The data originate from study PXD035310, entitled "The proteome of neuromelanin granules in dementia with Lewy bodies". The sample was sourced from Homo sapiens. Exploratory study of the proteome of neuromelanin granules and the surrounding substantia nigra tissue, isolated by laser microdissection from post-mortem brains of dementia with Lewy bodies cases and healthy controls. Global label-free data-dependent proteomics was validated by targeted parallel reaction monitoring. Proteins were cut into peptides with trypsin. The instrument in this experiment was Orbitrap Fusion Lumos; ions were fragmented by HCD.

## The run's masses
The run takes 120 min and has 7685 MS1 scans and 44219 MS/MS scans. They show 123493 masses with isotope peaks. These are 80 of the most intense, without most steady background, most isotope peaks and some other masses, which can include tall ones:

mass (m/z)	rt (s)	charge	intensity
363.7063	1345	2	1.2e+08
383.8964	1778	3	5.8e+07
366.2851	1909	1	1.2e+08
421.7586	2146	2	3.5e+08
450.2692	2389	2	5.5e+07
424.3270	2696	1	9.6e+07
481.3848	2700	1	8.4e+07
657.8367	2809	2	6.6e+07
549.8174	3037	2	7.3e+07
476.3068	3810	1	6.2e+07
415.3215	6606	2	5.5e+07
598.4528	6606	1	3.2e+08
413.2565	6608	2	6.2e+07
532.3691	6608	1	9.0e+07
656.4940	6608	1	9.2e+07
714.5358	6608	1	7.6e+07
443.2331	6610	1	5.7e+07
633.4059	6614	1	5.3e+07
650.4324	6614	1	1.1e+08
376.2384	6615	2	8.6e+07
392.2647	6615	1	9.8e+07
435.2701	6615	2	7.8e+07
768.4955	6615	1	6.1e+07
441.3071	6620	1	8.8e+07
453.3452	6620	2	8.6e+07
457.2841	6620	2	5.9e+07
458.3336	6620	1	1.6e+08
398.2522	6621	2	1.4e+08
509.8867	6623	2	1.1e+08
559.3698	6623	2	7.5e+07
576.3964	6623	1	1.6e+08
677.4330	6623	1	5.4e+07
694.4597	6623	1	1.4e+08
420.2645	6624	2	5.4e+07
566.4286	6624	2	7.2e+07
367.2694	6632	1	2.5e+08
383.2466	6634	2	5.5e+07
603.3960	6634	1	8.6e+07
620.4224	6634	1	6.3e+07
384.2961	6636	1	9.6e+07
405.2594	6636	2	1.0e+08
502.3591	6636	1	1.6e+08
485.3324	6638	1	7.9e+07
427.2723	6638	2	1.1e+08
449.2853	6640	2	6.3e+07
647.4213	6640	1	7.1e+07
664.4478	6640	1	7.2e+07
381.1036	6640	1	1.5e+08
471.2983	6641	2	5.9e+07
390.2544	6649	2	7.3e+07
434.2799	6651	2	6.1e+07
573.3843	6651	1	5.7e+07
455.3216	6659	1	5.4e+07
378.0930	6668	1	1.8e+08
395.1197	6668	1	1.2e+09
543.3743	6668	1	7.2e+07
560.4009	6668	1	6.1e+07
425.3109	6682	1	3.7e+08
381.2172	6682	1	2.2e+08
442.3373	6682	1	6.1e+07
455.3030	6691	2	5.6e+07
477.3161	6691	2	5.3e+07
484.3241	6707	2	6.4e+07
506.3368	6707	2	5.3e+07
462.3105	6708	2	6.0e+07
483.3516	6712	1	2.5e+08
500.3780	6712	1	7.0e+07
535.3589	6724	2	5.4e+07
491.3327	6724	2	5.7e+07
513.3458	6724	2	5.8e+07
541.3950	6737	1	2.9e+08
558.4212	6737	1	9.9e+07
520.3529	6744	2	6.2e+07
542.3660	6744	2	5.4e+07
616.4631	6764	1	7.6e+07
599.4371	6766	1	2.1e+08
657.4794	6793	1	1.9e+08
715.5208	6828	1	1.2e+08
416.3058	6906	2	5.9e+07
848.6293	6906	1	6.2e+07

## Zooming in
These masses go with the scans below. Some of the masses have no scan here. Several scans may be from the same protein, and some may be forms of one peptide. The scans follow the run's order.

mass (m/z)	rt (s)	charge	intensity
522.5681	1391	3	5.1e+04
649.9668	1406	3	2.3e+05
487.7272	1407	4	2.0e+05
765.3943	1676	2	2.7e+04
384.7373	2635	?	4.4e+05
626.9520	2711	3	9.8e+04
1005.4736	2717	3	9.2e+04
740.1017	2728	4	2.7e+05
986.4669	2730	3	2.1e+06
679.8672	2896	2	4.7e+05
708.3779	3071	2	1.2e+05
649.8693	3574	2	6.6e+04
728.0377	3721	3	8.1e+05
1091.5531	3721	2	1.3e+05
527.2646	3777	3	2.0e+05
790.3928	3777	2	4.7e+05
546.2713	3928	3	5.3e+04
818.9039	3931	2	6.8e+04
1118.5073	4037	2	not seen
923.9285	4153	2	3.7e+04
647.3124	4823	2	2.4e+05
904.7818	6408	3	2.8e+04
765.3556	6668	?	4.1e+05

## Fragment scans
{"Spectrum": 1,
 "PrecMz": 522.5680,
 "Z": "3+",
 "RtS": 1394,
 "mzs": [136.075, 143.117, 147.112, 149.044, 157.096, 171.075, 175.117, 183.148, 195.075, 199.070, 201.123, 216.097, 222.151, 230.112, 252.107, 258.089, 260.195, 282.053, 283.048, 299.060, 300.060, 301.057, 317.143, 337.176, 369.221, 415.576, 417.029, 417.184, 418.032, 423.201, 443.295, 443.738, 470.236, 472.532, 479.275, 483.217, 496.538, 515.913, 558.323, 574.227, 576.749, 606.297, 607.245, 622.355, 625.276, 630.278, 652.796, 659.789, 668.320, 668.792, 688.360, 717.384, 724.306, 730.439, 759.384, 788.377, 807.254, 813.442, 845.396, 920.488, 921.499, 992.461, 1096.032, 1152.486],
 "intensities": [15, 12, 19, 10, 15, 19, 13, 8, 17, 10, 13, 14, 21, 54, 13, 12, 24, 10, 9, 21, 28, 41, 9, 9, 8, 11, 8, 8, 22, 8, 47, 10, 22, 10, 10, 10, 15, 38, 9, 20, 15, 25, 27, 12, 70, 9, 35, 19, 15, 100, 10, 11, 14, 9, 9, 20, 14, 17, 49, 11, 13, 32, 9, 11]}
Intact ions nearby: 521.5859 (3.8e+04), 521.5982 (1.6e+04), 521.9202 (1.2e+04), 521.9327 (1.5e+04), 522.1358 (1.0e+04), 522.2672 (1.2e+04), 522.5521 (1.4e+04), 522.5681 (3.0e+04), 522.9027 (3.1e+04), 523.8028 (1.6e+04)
Fragment matches: 147.112 = y1, 443.295 = y4, 222.151 = y4^2, 558.323 = y5, 337.176 = y6^2, 788.377 = y7, 845.396 = y8, 423.201 = y8^2, 992.461 = y9, 1152.486 = y10, 576.749 = y10^2, 625.276 = y11^2, 417.184 = y11^3, 668.792 = y12^2, 230.112 = b2, 317.143 = b3, 574.227 = b5, 659.789 = y12-H2O^2, 724.306 = y13-NH3^2, 216.097 = int(QS), 258.089 = int(PC[Carbamidomethyl])
Proposed peptide: TQSPC[Carbamidomethyl]FGDDDPAKK
Certainty: 0.99

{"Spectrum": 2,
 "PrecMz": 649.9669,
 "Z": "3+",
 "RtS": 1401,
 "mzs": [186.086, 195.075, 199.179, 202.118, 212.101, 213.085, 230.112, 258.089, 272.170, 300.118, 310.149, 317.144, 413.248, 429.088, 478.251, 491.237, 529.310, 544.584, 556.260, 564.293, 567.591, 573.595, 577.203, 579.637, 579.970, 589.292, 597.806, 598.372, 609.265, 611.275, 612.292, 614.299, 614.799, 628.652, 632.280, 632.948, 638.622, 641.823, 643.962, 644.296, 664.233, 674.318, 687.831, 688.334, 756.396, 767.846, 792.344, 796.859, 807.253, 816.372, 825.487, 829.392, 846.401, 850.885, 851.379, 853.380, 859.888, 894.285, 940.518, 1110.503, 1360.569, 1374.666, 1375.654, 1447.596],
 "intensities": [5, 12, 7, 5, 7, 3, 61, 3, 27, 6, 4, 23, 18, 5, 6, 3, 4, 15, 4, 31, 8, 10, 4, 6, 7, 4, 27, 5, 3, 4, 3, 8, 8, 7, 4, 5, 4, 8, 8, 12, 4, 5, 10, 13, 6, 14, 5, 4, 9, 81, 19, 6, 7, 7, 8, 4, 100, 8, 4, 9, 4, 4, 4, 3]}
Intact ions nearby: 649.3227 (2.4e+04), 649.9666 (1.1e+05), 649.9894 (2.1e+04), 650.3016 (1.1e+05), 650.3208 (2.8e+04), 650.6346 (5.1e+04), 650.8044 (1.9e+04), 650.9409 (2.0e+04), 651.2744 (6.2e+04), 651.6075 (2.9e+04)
Relative to scan 1, the neutral mass is about 382.20 Da heavier. Shared peaks include that scan's b2 and b3. Moved by the same mass, divided by the ion's charge: that scan's y1 to 529.310 (y4 here), y4 to 825.487 (y7 here), y4^2 to 413.248 (y7^2 here), y5 to 940.518 (y8 here), y8^2 to 614.299 (y11^2 here).
Fragment matches: 272.170 = y2, 529.310 = y4, 825.487 = y7, 413.248 = y7^2, 940.518 = y8, 614.299 = y11^2, 1374.666 = y12, 687.831 = y12^2, 767.846 = y13^2, 816.372 = y14^2, 544.584 = y14^3, 859.888 = y15^2, 573.595 = y15^3, 230.112 = b2, 317.144 = b3, 850.885 = y15-H2O^2, 851.379 = y15-NH3^2, 212.101 = b2-H2O, 213.085 = b2-NH3, 300.118 = b3-NH3, 202.118 = a2, 643.962 = p-H2O^3, 258.089 = int(PC[Carbamidomethyl]), 577.203 = int(PC[Carbamidomethyl]FGD), 614.799 = y11^2 iso1, 644.296 = p-H2O^3 iso1, 688.334 = y12^2 iso1
Proposed peptide: TQSPC[Carbamidomethyl]FGDDDPAKKEPR
Certainty: 0.99

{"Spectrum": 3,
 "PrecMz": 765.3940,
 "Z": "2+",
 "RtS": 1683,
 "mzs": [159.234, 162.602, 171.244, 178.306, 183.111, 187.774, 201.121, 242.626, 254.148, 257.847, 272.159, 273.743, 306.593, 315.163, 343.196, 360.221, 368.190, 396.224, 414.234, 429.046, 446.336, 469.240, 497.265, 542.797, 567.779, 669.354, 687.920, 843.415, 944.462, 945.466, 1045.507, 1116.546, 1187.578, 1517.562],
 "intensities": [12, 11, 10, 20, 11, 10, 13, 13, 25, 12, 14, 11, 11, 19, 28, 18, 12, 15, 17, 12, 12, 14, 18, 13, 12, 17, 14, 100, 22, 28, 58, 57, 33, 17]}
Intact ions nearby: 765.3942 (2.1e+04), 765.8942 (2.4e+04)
Fragment matches: 360.221 = y4, 843.415 = y9, 944.462 = y10, 1045.507 = y11, 1116.546 = y12, 1187.578 = y13, 201.121 = b2, 272.159 = b3, 343.196 = b4, 414.234 = b5, 183.111 = b2-H2O, 254.148 = b3-H2O, 396.224 = b5-H2O, 669.354 = b8-H2O, 315.163 = int(TAAA)
Proposed peptide: VTAAAATTPAAEDAAAK
Certainty: 0.99

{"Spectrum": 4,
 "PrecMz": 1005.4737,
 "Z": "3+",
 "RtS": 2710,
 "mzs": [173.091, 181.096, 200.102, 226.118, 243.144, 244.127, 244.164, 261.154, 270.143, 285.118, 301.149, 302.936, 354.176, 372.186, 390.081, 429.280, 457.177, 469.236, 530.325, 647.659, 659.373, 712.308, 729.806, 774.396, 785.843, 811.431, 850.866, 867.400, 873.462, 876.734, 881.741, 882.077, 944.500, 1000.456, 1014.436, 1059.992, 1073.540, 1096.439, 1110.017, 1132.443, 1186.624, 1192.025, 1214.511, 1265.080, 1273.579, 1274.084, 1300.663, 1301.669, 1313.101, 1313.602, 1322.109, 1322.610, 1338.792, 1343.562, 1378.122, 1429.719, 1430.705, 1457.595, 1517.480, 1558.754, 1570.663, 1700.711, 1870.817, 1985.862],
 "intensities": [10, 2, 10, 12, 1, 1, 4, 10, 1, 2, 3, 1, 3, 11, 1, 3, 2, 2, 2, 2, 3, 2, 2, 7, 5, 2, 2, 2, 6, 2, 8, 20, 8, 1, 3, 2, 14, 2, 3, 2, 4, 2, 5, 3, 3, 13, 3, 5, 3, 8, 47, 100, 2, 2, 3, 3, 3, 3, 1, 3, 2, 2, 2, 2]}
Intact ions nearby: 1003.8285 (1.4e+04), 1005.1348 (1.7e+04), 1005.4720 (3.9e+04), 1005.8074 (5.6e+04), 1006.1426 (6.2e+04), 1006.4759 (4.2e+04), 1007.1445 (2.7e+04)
Fragment matches: 244.164 = y2, 429.280 = y3, 530.325 = y4, 659.373 = y5, 774.396 = y6, 873.462 = y7, 944.500 = y8, 1073.540 = y9, 1186.624 = y10, 1300.663 = y11, 1429.719 = y12, 1558.754 = y13, 1110.017 = y20^2, 1273.579 = y23^2, 1322.109 = y24^2, 173.091 = b2, 244.127 = b3, 372.186 = b4, 469.236 = b5, 1265.080 = y23-NH3^2, 1313.101 = y24-H2O^2, 1313.602 = y24-NH3^2, 226.118 = b3-H2O, 354.176 = b4-H2O, 200.102 = int(AQ), 301.149 = int(TAQ), 1301.669 = y11 iso1, 1322.610 = y24^2 iso1
Proposed peptide: ATAQPPTETGESSQAEENIEAVDETK[Carbamidomethyl]PK
Certainty: 0.90

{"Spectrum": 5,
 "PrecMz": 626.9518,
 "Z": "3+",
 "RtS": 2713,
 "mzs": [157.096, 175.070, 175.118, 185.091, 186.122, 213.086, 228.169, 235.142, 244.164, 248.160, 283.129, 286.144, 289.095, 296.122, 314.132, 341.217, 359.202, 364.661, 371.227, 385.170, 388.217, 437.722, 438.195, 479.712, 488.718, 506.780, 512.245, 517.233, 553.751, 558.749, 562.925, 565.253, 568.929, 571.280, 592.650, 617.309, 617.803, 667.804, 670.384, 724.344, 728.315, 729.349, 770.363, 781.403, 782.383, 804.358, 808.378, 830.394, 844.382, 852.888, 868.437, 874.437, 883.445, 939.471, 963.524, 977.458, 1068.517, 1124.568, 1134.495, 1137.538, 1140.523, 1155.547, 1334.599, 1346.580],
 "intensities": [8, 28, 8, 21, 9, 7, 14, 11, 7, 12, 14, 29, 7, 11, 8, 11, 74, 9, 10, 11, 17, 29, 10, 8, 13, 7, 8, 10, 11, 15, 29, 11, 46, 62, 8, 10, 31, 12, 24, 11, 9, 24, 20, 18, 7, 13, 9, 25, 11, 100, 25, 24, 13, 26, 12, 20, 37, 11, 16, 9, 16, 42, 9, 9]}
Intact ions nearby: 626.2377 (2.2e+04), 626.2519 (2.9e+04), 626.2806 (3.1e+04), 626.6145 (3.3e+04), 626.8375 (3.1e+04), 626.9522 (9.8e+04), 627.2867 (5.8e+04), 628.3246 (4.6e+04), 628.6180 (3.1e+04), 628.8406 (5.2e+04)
Fragment matches: 175.118 = y1, 359.202 = y3, 571.280 = y5, 286.144 = y5^2, 729.349 = y7, 830.394 = y8, 977.458 = y9, 1140.523 = y10, 1334.599 = y11, 667.804 = y11^2, 724.344 = y12^2, 804.358 = y13^2, 852.888 = y14^2, 568.929 = y14^3, 175.070 = b2, 844.382 = y14-NH3^2, 296.122 = int(TPD-H2O), 314.132 = int(TPD), 565.253 = int(PC[Carbamidomethyl]IH[Carbamidomethyl]), 728.315 = int(PC[Carbamidomethyl]IH[Carbamidomethyl]Y)
Proposed peptide: SSPC[Carbamidomethyl]IH[Carbamidomethyl]YFTGTPDPSR
Certainty: 0.90

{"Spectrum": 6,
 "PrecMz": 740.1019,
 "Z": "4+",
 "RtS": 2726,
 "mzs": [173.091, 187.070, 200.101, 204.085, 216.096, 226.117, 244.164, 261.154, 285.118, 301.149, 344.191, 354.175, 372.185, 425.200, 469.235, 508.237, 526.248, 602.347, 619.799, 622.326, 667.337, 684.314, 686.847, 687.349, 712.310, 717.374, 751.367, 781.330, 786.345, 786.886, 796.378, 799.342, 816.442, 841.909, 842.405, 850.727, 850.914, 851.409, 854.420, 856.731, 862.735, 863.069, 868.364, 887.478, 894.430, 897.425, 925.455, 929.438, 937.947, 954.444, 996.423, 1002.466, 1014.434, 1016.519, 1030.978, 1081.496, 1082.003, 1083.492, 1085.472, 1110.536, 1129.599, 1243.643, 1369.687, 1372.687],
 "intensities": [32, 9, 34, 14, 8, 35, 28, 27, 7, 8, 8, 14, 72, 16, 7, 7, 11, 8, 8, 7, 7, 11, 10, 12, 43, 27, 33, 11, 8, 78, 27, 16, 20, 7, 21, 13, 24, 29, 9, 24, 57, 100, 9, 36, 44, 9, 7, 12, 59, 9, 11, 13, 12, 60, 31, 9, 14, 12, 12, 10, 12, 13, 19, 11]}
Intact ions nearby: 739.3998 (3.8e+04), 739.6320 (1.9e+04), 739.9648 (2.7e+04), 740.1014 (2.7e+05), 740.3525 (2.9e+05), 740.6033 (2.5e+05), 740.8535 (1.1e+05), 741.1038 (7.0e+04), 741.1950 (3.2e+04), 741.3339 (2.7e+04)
Against scan 4, this peptide measures about 57.02 Da lighter. Shared peaks include that scan's b2, b4, b5 and y2. Shifted by that mass: scan 4's y5 to 602.347, y6 to 717.374, y7 to 816.442, y8 to 887.478, y9 to 1016.519.
Fragment matches: 244.164 = y2, 602.347 = y5, 717.374 = y6, 816.442 = y7, 887.478 = y8, 1016.519 = y9, 1129.599 = y10, 1243.643 = y11, 622.326 = y11^2, 1372.687 = y12, 686.847 = y12^2, 751.367 = y13^2, 786.886 = y14^2, 850.914 = y15^2, 894.430 = y16^2, 937.947 = y17^2, 1002.466 = y18^2, 1030.978 = y19^2, 1081.496 = y20^2, 862.735 = y24^3, 173.091 = b2, 372.185 = b4, 469.235 = b5, 667.337 = b7, 796.378 = b8, 897.425 = b9, 954.444 = b10, 1083.492 = b11, 841.909 = y15-H2O^2, 842.405 = y15-NH3^2, 929.438 = y17-NH3^2, 226.117 = b3-H2O, 354.175 = b4-H2O, 344.191 = a4, 187.070 = int(GE), 200.101 = int(AQ), 216.096 = int(SQ), 301.149 = int(TAQ), 425.200 = int(PPTE), 526.248 = int(PPTET), 687.349 = y12^2 iso1, 851.409 = y15^2 iso1, 863.069 = y24^3 iso1, 1082.003 = y20^2 iso1
Proposed peptide: ATAQPPTETGESSQAEENIEAVDETKPK
Certainty: 0.99

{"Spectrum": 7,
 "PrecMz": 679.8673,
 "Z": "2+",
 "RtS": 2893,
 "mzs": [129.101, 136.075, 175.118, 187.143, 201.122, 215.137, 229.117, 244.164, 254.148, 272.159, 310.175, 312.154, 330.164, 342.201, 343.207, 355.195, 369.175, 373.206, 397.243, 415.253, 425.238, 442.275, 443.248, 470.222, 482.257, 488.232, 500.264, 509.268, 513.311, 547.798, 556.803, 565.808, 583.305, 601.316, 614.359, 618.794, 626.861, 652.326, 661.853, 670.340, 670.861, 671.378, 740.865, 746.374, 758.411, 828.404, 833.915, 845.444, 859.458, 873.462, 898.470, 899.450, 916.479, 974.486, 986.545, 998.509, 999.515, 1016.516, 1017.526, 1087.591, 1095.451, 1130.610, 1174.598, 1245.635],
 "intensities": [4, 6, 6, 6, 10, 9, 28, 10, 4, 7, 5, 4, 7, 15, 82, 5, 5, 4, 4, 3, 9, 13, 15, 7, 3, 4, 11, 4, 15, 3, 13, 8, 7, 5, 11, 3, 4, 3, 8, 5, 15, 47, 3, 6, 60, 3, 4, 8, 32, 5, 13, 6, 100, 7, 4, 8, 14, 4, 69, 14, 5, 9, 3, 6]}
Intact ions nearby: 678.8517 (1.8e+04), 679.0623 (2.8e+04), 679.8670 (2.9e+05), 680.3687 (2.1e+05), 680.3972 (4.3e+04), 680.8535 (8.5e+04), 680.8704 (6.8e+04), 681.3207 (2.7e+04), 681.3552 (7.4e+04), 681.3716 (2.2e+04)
Fragment matches: 175.118 = y1, 343.207 = y3, 442.275 = y4, 513.311 = y5, 614.359 = y6, 671.378 = y7, 758.411 = y8, 859.458 = y9, 916.479 = y10, 1017.526 = y11, 509.268 = y11^2, 1130.610 = y12, 565.808 = y12^2, 1245.635 = y13, 229.117 = b2, 342.201 = b3, 443.248 = b4, 500.264 = b5, 601.316 = b6, 1016.516 = b11, 898.470 = y10-H2O, 999.515 = y11-H2O, 556.803 = y12-H2O^2, 425.238 = b4-H2O, 482.257 = b5-H2O, 583.305 = b6-H2O, 670.340 = b7-H2O, 828.404 = b9-H2O, 899.450 = b10-H2O, 998.509 = b11-H2O, 201.122 = a2, 415.253 = a4, 670.861 = p-H2O^2, 187.143 = int(LT-CO), 215.137 = int(LT), 254.148 = int(LTG-H2O), 272.159 = int(LTG), 312.154 = int(DLT-H2O), 330.164 = int(DLT), 373.206 = int(LTGT)
Proposed peptide: LDLTGTSGTAVPAR
Certainty: 0.99

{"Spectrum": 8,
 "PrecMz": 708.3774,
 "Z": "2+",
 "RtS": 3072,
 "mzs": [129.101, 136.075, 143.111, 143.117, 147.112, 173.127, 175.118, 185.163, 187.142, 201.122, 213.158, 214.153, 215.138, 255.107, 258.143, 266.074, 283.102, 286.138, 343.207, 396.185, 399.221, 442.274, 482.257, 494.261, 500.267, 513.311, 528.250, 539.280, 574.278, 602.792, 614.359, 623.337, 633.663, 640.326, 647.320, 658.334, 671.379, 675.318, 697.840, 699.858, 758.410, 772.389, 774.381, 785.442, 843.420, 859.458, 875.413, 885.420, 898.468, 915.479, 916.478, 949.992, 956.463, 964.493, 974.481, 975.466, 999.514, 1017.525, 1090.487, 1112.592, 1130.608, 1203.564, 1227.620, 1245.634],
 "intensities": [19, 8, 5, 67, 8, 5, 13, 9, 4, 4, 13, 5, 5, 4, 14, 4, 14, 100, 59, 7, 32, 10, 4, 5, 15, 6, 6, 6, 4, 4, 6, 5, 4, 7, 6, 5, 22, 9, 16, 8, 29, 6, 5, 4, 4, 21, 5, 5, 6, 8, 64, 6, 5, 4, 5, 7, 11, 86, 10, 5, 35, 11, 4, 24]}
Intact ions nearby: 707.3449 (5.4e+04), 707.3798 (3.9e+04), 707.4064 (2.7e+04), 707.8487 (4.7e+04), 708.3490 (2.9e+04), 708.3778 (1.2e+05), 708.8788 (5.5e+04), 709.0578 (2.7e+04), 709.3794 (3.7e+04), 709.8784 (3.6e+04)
Compared with scan 7, this peptide measures about 57.02 Da heavier. Shared peaks include scan 7's y6, y7, y8, y9, y10, y11, y12 and y13. Moved by the same mass: that scan's b2 to 286.138, b3 to 399.221, b4 to 500.267, b6 to 658.334.
Fragment matches: 175.118 = y1, 343.207 = y3, 442.274 = y4, 513.311 = y5, 614.359 = y6, 671.379 = y7, 758.410 = y8, 859.458 = y9, 916.478 = y10, 1017.525 = y11, 1130.608 = y12, 1245.634 = y13, 286.138 = b2, 399.221 = b3, 500.267 = b4, 658.334 = b6, 974.481 = b10, 898.468 = y10-H2O, 999.514 = y11-H2O, 1112.592 = y12-H2O, 1227.620 = y13-H2O, 482.257 = b4-H2O, 539.280 = b5-H2O, 640.326 = b6-H2O, 885.420 = b9-H2O, 956.463 = b10-H2O, 143.117 = a1, 258.143 = a2, 699.858 = p-NH3^2, 187.142 = int(LT-CO), 215.138 = int(LT)
Proposed peptide: [Carbamidomethyl]-LDLTGTSGTAVPAR
Certainty: 0.85
Lower-ranked matches: another sequence or form, 0.15

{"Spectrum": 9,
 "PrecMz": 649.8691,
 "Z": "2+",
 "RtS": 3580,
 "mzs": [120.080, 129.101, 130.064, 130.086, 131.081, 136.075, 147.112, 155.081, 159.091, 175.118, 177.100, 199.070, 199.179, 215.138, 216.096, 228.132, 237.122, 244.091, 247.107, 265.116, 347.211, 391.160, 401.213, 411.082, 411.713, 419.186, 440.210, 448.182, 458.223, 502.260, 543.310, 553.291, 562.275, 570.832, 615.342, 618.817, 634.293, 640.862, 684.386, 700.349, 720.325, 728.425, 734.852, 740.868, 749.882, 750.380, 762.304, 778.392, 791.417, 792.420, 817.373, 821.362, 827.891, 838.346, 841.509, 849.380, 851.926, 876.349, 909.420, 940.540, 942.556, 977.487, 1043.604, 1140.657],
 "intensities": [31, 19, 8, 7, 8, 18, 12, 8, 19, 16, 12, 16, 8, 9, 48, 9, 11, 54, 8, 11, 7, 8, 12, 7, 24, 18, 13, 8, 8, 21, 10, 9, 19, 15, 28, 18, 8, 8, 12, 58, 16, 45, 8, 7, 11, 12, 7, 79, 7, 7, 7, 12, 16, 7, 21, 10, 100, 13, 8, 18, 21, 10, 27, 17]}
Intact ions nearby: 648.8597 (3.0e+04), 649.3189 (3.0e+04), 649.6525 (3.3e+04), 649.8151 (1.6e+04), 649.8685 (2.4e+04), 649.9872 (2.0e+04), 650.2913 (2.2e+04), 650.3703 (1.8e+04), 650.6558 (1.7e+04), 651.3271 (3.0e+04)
Fragment matches: 175.118 = y1, 401.213 = y3, 502.260 = y4, 615.342 = y5, 728.425 = y6, 841.509 = y7, 942.556 = y8, 1043.604 = y9, 1140.657 = y10, 570.832 = y10^2, 458.223 = b4, 684.386 = b6, 440.210 = b4-H2O, 553.291 = b5-H2O, 131.081 = a1, 228.132 = a2, 640.862 = p-H2O^2
Proposed peptide: [Carbamidomethyl]-TPTTILLTPER
Certainty: 0.90

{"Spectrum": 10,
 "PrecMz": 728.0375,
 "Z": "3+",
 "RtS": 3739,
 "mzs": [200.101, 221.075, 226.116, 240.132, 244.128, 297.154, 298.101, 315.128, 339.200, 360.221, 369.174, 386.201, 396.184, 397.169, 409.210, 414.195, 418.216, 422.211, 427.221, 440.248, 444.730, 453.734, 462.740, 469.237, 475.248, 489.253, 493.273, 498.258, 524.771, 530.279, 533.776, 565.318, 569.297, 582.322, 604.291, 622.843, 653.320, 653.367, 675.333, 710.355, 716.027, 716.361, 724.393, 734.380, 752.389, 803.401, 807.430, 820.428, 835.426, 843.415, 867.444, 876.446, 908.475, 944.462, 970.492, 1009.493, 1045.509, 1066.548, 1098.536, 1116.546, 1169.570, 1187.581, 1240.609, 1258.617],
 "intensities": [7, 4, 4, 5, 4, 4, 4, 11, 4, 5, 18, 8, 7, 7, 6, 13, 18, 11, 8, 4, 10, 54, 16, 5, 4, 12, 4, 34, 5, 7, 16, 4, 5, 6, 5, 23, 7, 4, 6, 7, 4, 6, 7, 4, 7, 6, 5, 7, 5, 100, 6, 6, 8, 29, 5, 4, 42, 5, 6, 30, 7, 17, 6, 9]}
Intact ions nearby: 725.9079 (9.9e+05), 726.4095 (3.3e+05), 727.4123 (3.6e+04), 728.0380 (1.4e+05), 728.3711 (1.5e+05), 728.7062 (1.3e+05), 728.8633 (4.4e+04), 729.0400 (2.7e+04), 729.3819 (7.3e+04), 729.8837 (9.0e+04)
Relative to scan 3, the neutral mass is about 652.32 Da heavier. Shared peaks include scan 3's y4, y9, y10, y11, y12 and y13. Shifted by that mass: scan 3's b5 to 1066.548 (b12 here).
Fragment matches: 360.221 = y4, 475.248 = y5, 604.291 = y6, 675.333 = y7, 843.415 = y9, 422.211 = y9^2, 944.462 = y10, 1045.509 = y11, 1116.546 = y12, 1187.581 = y13, 1258.617 = y14, 200.101 = b2, 315.128 = b3, 414.195 = b4, 653.320 = b7, 752.389 = b8, 1066.548 = b12, 1098.536 = y12-H2O, 1169.570 = y13-H2O, 1240.609 = y14-H2O, 876.446 = y20-NH3^2, 298.101 = b3-NH3, 396.184 = b4-H2O, 397.169 = b4-NH3, 734.380 = b8-H2O, 835.426 = b9-H2O, 386.201 = a4, 724.393 = a8, 226.116 = int(TAA-H2O), 240.132 = int(PAA), 244.128 = int(TAA), 339.200 = int(VPAA), 369.174 = int(PAAE), 440.248 = int(PAAVT)
Proposed peptide: QADVPAAVTAAAATTPAAEDAAAK
Certainty: 0.99

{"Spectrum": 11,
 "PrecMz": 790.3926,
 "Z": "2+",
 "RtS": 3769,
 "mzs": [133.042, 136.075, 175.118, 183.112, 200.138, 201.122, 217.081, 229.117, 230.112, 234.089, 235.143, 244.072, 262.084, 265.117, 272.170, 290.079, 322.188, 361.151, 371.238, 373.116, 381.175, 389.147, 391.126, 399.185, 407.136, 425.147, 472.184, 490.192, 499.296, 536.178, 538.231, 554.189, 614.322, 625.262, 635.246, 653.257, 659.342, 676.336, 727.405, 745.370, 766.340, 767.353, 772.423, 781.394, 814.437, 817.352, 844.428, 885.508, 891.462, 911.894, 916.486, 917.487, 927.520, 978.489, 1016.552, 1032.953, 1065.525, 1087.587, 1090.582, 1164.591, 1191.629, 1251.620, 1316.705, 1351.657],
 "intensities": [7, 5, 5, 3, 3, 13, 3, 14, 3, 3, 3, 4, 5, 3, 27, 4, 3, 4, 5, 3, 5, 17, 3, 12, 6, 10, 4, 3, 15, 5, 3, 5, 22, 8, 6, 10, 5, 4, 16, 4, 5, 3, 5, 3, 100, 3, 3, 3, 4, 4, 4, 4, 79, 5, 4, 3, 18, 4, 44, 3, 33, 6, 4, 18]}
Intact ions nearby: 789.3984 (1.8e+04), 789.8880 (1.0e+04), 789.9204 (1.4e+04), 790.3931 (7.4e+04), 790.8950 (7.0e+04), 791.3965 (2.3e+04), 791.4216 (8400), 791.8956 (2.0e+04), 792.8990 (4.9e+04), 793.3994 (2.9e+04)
Fragment matches: 175.118 = y1, 272.170 = y2, 371.238 = y3, 499.296 = y4, 614.322 = y5, 727.405 = y6, 814.437 = y7, 927.520 = y8, 1090.582 = y9, 1191.629 = y10, 1351.657 = y11, 676.336 = y11^2, 229.117 = b2, 389.147 = b3, 490.192 = b4, 653.257 = b5, 766.340 = b6, 472.184 = b4-H2O, 635.246 = b5-H2O, 201.122 = a2, 361.151 = a3, 625.262 = a5, 234.089 = int(C[Carbamidomethyl]T-CO), 244.072 = int(C[Carbamidomethyl]T-H2O), 262.084 = int(C[Carbamidomethyl]T), 265.117 = int(TY), 290.079 = int(EC[Carbamidomethyl]), 373.116 = int(EC[Carbamidomethyl]T-H2O), 391.126 = int(EC[Carbamidomethyl]T), 407.136 = int(C[Carbamidomethyl]TY-H2O), 425.147 = int(C[Carbamidomethyl]TY), 538.231 = int(C[Carbamidomethyl]TYI), 554.189 = int(EC[Carbamidomethyl]TY), 133.042 = C(cam) immonium, 136.075 = Y immonium
Proposed peptide: VEC[Carbamidomethyl]TYISIDQVPR
Certainty: 0.99

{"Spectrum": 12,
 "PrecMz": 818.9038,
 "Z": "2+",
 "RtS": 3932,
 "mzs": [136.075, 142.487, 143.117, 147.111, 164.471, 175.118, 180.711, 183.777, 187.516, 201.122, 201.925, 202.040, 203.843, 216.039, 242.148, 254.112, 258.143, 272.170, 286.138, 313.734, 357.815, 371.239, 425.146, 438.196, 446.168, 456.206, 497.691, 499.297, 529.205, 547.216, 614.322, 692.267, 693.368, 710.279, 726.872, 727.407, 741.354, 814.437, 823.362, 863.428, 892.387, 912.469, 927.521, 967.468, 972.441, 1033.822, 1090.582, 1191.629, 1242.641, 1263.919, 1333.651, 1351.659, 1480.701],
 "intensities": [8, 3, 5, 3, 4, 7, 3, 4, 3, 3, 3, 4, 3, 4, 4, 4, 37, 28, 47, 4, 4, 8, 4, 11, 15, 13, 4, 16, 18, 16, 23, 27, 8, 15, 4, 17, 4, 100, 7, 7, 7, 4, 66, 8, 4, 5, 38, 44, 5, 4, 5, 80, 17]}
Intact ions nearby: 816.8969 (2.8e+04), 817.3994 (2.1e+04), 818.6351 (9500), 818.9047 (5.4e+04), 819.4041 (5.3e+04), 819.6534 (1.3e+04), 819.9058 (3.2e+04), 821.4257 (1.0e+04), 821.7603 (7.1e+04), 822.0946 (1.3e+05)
Against scan 11, the neutral mass is about 57.02 Da heavier. Recurring here: scan 11's y4, y5, y6, y7, y8, y9, y10 and y11. Moved by the same mass: scan 11's b2 to 286.138, b3 to 446.168, b4 to 547.216, b5 to 710.279, b6 to 823.362.
Fragment matches: 175.118 = y1, 272.170 = y2, 371.239 = y3, 499.297 = y4, 614.322 = y5, 727.407 = y6, 814.437 = y7, 927.521 = y8, 1090.582 = y9, 1191.629 = y10, 1351.659 = y11, 1480.701 = y12, 286.138 = b2, 446.168 = b3, 547.216 = b4, 710.279 = b5, 823.362 = b6, 1333.651 = y11-H2O, 529.205 = b4-H2O, 692.267 = b5-H2O, 892.387 = b7-H2O, 258.143 = a2, 201.122 = int(IS), 425.146 = int(C[Carbamidomethyl]TY), 136.075 = Y immonium
Proposed peptide: [Carbamidomethyl]-VEC[Carbamidomethyl]TYISIDQVPR
Certainty: 0.85
Lower-ranked matches: another sequence or form, 0.15

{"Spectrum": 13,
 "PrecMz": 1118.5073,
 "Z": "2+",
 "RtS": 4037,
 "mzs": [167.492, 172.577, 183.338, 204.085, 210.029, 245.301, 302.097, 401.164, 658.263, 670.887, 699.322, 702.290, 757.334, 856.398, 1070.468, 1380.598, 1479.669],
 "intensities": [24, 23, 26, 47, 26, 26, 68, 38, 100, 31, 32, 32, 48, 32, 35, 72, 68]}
Fragment matches: 1070.468 = y10, 1380.598 = y12, 1479.669 = y13, 302.097 = b2, 401.164 = b3, 658.263 = b5, 757.334 = b6, 856.398 = b7
Proposed peptide: [Carbamidomethyl]-DEVQEVVYFSAADHEPESK
Certainty: 0.35
Lower-ranked matches: another sequence or form, 0.65

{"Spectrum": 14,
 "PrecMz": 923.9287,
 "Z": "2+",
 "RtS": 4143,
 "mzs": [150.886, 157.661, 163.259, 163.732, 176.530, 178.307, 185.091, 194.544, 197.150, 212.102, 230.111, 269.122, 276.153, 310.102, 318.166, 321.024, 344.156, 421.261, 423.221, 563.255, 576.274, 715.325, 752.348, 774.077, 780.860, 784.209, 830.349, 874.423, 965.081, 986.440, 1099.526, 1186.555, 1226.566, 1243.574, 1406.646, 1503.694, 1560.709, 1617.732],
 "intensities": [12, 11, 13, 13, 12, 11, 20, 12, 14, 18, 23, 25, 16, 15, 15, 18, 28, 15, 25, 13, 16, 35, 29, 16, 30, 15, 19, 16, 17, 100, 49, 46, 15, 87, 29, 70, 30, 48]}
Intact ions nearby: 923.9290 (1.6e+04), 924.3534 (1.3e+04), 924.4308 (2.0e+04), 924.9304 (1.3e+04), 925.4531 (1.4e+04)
Fragment matches: nothing assigned
Proposed peptide: none found

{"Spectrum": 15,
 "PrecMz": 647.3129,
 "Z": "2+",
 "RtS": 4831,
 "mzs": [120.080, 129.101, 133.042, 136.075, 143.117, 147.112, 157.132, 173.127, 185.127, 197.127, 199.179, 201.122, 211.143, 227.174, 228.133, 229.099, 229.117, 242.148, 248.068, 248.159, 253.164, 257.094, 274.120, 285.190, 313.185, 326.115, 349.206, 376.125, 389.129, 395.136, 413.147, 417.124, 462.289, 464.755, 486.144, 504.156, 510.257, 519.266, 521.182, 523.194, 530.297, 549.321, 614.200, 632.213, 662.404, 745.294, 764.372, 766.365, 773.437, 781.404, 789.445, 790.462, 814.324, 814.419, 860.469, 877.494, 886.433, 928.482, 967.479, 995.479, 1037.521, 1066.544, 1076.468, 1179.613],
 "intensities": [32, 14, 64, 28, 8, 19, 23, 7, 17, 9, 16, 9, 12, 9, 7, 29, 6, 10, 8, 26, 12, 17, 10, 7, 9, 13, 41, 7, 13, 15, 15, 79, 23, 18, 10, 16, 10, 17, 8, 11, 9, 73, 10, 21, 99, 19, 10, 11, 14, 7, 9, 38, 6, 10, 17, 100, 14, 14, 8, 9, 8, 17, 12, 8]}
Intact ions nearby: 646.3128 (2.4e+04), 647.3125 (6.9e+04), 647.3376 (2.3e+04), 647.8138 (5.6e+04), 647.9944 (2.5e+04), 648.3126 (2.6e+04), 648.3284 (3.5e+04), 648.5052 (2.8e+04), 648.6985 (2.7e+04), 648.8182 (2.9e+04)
Fragment matches: 147.112 = y1, 248.159 = y2, 349.206 = y3, 462.289 = y4, 549.321 = y5, 662.404 = y6, 790.462 = y7, 877.494 = y8, 1037.521 = y9, 519.266 = y9^2, 257.094 = b2, 417.124 = b3, 504.156 = b4, 632.213 = b5, 745.294 = b6, 129.101 = y1-H2O, 773.437 = y7-NH3, 860.469 = y8-NH3, 510.257 = y9-H2O^2, 486.144 = b4-H2O, 614.200 = b5-H2O, 814.324 = b7-H2O, 229.099 = a2, 389.129 = a3, 173.127 = int(LS-CO), 201.122 = int(LS), 242.148 = int(QL), 248.068 = int(C[Carbamidomethyl]S), 274.120 = int(IC[Carbamidomethyl]), 376.125 = int(C[Carbamidomethyl]SQ), 133.042 = C(cam) immonium
Proposed peptide: C[Pyro-carbamidomethyl]IC[Carbamidomethyl]SQLSLTTK
Certainty: 0.75
Lower-ranked matches: another sequence or form, 0.25

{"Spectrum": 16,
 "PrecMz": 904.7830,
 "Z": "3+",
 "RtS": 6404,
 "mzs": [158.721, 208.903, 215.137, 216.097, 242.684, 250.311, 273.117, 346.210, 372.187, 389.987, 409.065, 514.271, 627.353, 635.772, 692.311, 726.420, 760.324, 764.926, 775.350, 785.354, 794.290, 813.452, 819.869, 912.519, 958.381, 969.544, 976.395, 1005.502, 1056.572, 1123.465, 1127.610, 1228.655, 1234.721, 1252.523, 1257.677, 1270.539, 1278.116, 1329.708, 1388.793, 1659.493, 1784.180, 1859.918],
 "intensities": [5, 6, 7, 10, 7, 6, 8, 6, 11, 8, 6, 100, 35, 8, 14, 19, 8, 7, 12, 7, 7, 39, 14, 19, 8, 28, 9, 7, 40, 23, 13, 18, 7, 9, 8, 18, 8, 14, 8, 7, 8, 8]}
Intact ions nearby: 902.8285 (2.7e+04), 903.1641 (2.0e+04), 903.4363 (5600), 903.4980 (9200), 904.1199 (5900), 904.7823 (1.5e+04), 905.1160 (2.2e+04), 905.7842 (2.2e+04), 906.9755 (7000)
Fragment matches: 514.271 = y4, 627.353 = y5, 726.420 = y6, 813.452 = y7, 912.519 = y8, 969.544 = y9, 1056.572 = y10, 1127.610 = y11, 1228.655 = y12, 1329.708 = y13, 216.097 = b2, 273.117 = b3, 372.187 = b4, 760.324 = b7, 976.395 = b9, 1123.465 = b10, 1270.539 = b11, 958.381 = b9-H2O, 1252.523 = b11-H2O, 215.137 = int(LT)
Proposed peptide: [Carbamidomethyl]-ASGVC[Carbamidomethyl]IDSEFFLTTASGVSVLPQNR
Certainty: 0.40
Lower-ranked matches: another sequence or form, 0.60

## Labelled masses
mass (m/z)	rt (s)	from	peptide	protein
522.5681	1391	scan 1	TQSPC[Carbamidomethyl]FGDDDPAKK	SCRN1
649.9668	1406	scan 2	TQSPC[Carbamidomethyl]FGDDDPAKKEPR	SCRN1
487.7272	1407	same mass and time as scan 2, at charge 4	TQSPC[Carbamidomethyl]FGDDDPAKKEPR	SCRN1
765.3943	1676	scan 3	VTAAAATTPAAEDAAAK	GAP43
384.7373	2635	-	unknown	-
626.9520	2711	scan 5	SSPC[Carbamidomethyl]IH[Carbamidomethyl]YFTGTPDPSR	SCRN1
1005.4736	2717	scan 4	ATAQPPTETGESSQAEENIEAVDETK[Carbamidomethyl]PK	GAP43
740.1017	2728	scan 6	ATAQPPTETGESSQAEENIEAVDETKPK	GAP43
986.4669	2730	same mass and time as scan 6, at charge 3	ATAQPPTETGESSQAEENIEAVDETKPK	GAP43
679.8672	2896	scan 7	LDLTGTSGTAVPAR	HSPA12A
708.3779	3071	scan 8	[Carbamidomethyl]-LDLTGTSGTAVPAR	HSPA12A
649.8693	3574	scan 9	[Carbamidomethyl]-TPTTILLTPER	HSPA12A
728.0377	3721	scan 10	QADVPAAVTAAAATTPAAEDAAAK	GAP43
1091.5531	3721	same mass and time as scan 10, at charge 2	QADVPAAVTAAAATTPAAEDAAAK	GAP43
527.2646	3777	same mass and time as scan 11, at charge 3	VEC[Carbamidomethyl]TYISIDQVPR	SCRN1
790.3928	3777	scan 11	VEC[Carbamidomethyl]TYISIDQVPR	SCRN1
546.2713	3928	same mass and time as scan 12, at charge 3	[Carbamidomethyl]-VEC[Carbamidomethyl]TYISIDQVPR	SCRN1
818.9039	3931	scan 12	[Carbamidomethyl]-VEC[Carbamidomethyl]TYISIDQVPR	SCRN1
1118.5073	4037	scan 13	[Carbamidomethyl]-DEVQEVVYFSAADHEPESK (only a guess)	SCRN1, if the peptide is right
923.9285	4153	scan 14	unknown	-
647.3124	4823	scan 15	C[Pyro-carbamidomethyl]IC[Carbamidomethyl]SQLSLTTK (uncertain)	SCRN1, if the peptide is right
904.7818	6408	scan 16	[Carbamidomethyl]-ASGVC[Carbamidomethyl]IDSEFFLTTASGVSVLPQNR (only a guess)	SCRN1, if the peptide is right
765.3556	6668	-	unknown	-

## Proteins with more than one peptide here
- Scans 1, 2, 5, 11 and 12: 4 peptides of Secernin-1 (SCRN1, Q12765). These scans cover residues 52-64, 287-302 and 320-336 of its 414 residues. Scans 13, 15 and 16 may belong here too.
- Scans 3, 4, 6 and 10: 3 peptides of Neuromodulin (GAP43, P17677). These scans cover residues 167-218 of its 238 residues.
- Scans 7, 8 and 9: 2 peptides of Heat shock 70 kDa protein 12A (HSPA12A, O43301). These scans cover residues 99-109 and 626-639 of its 675 residues.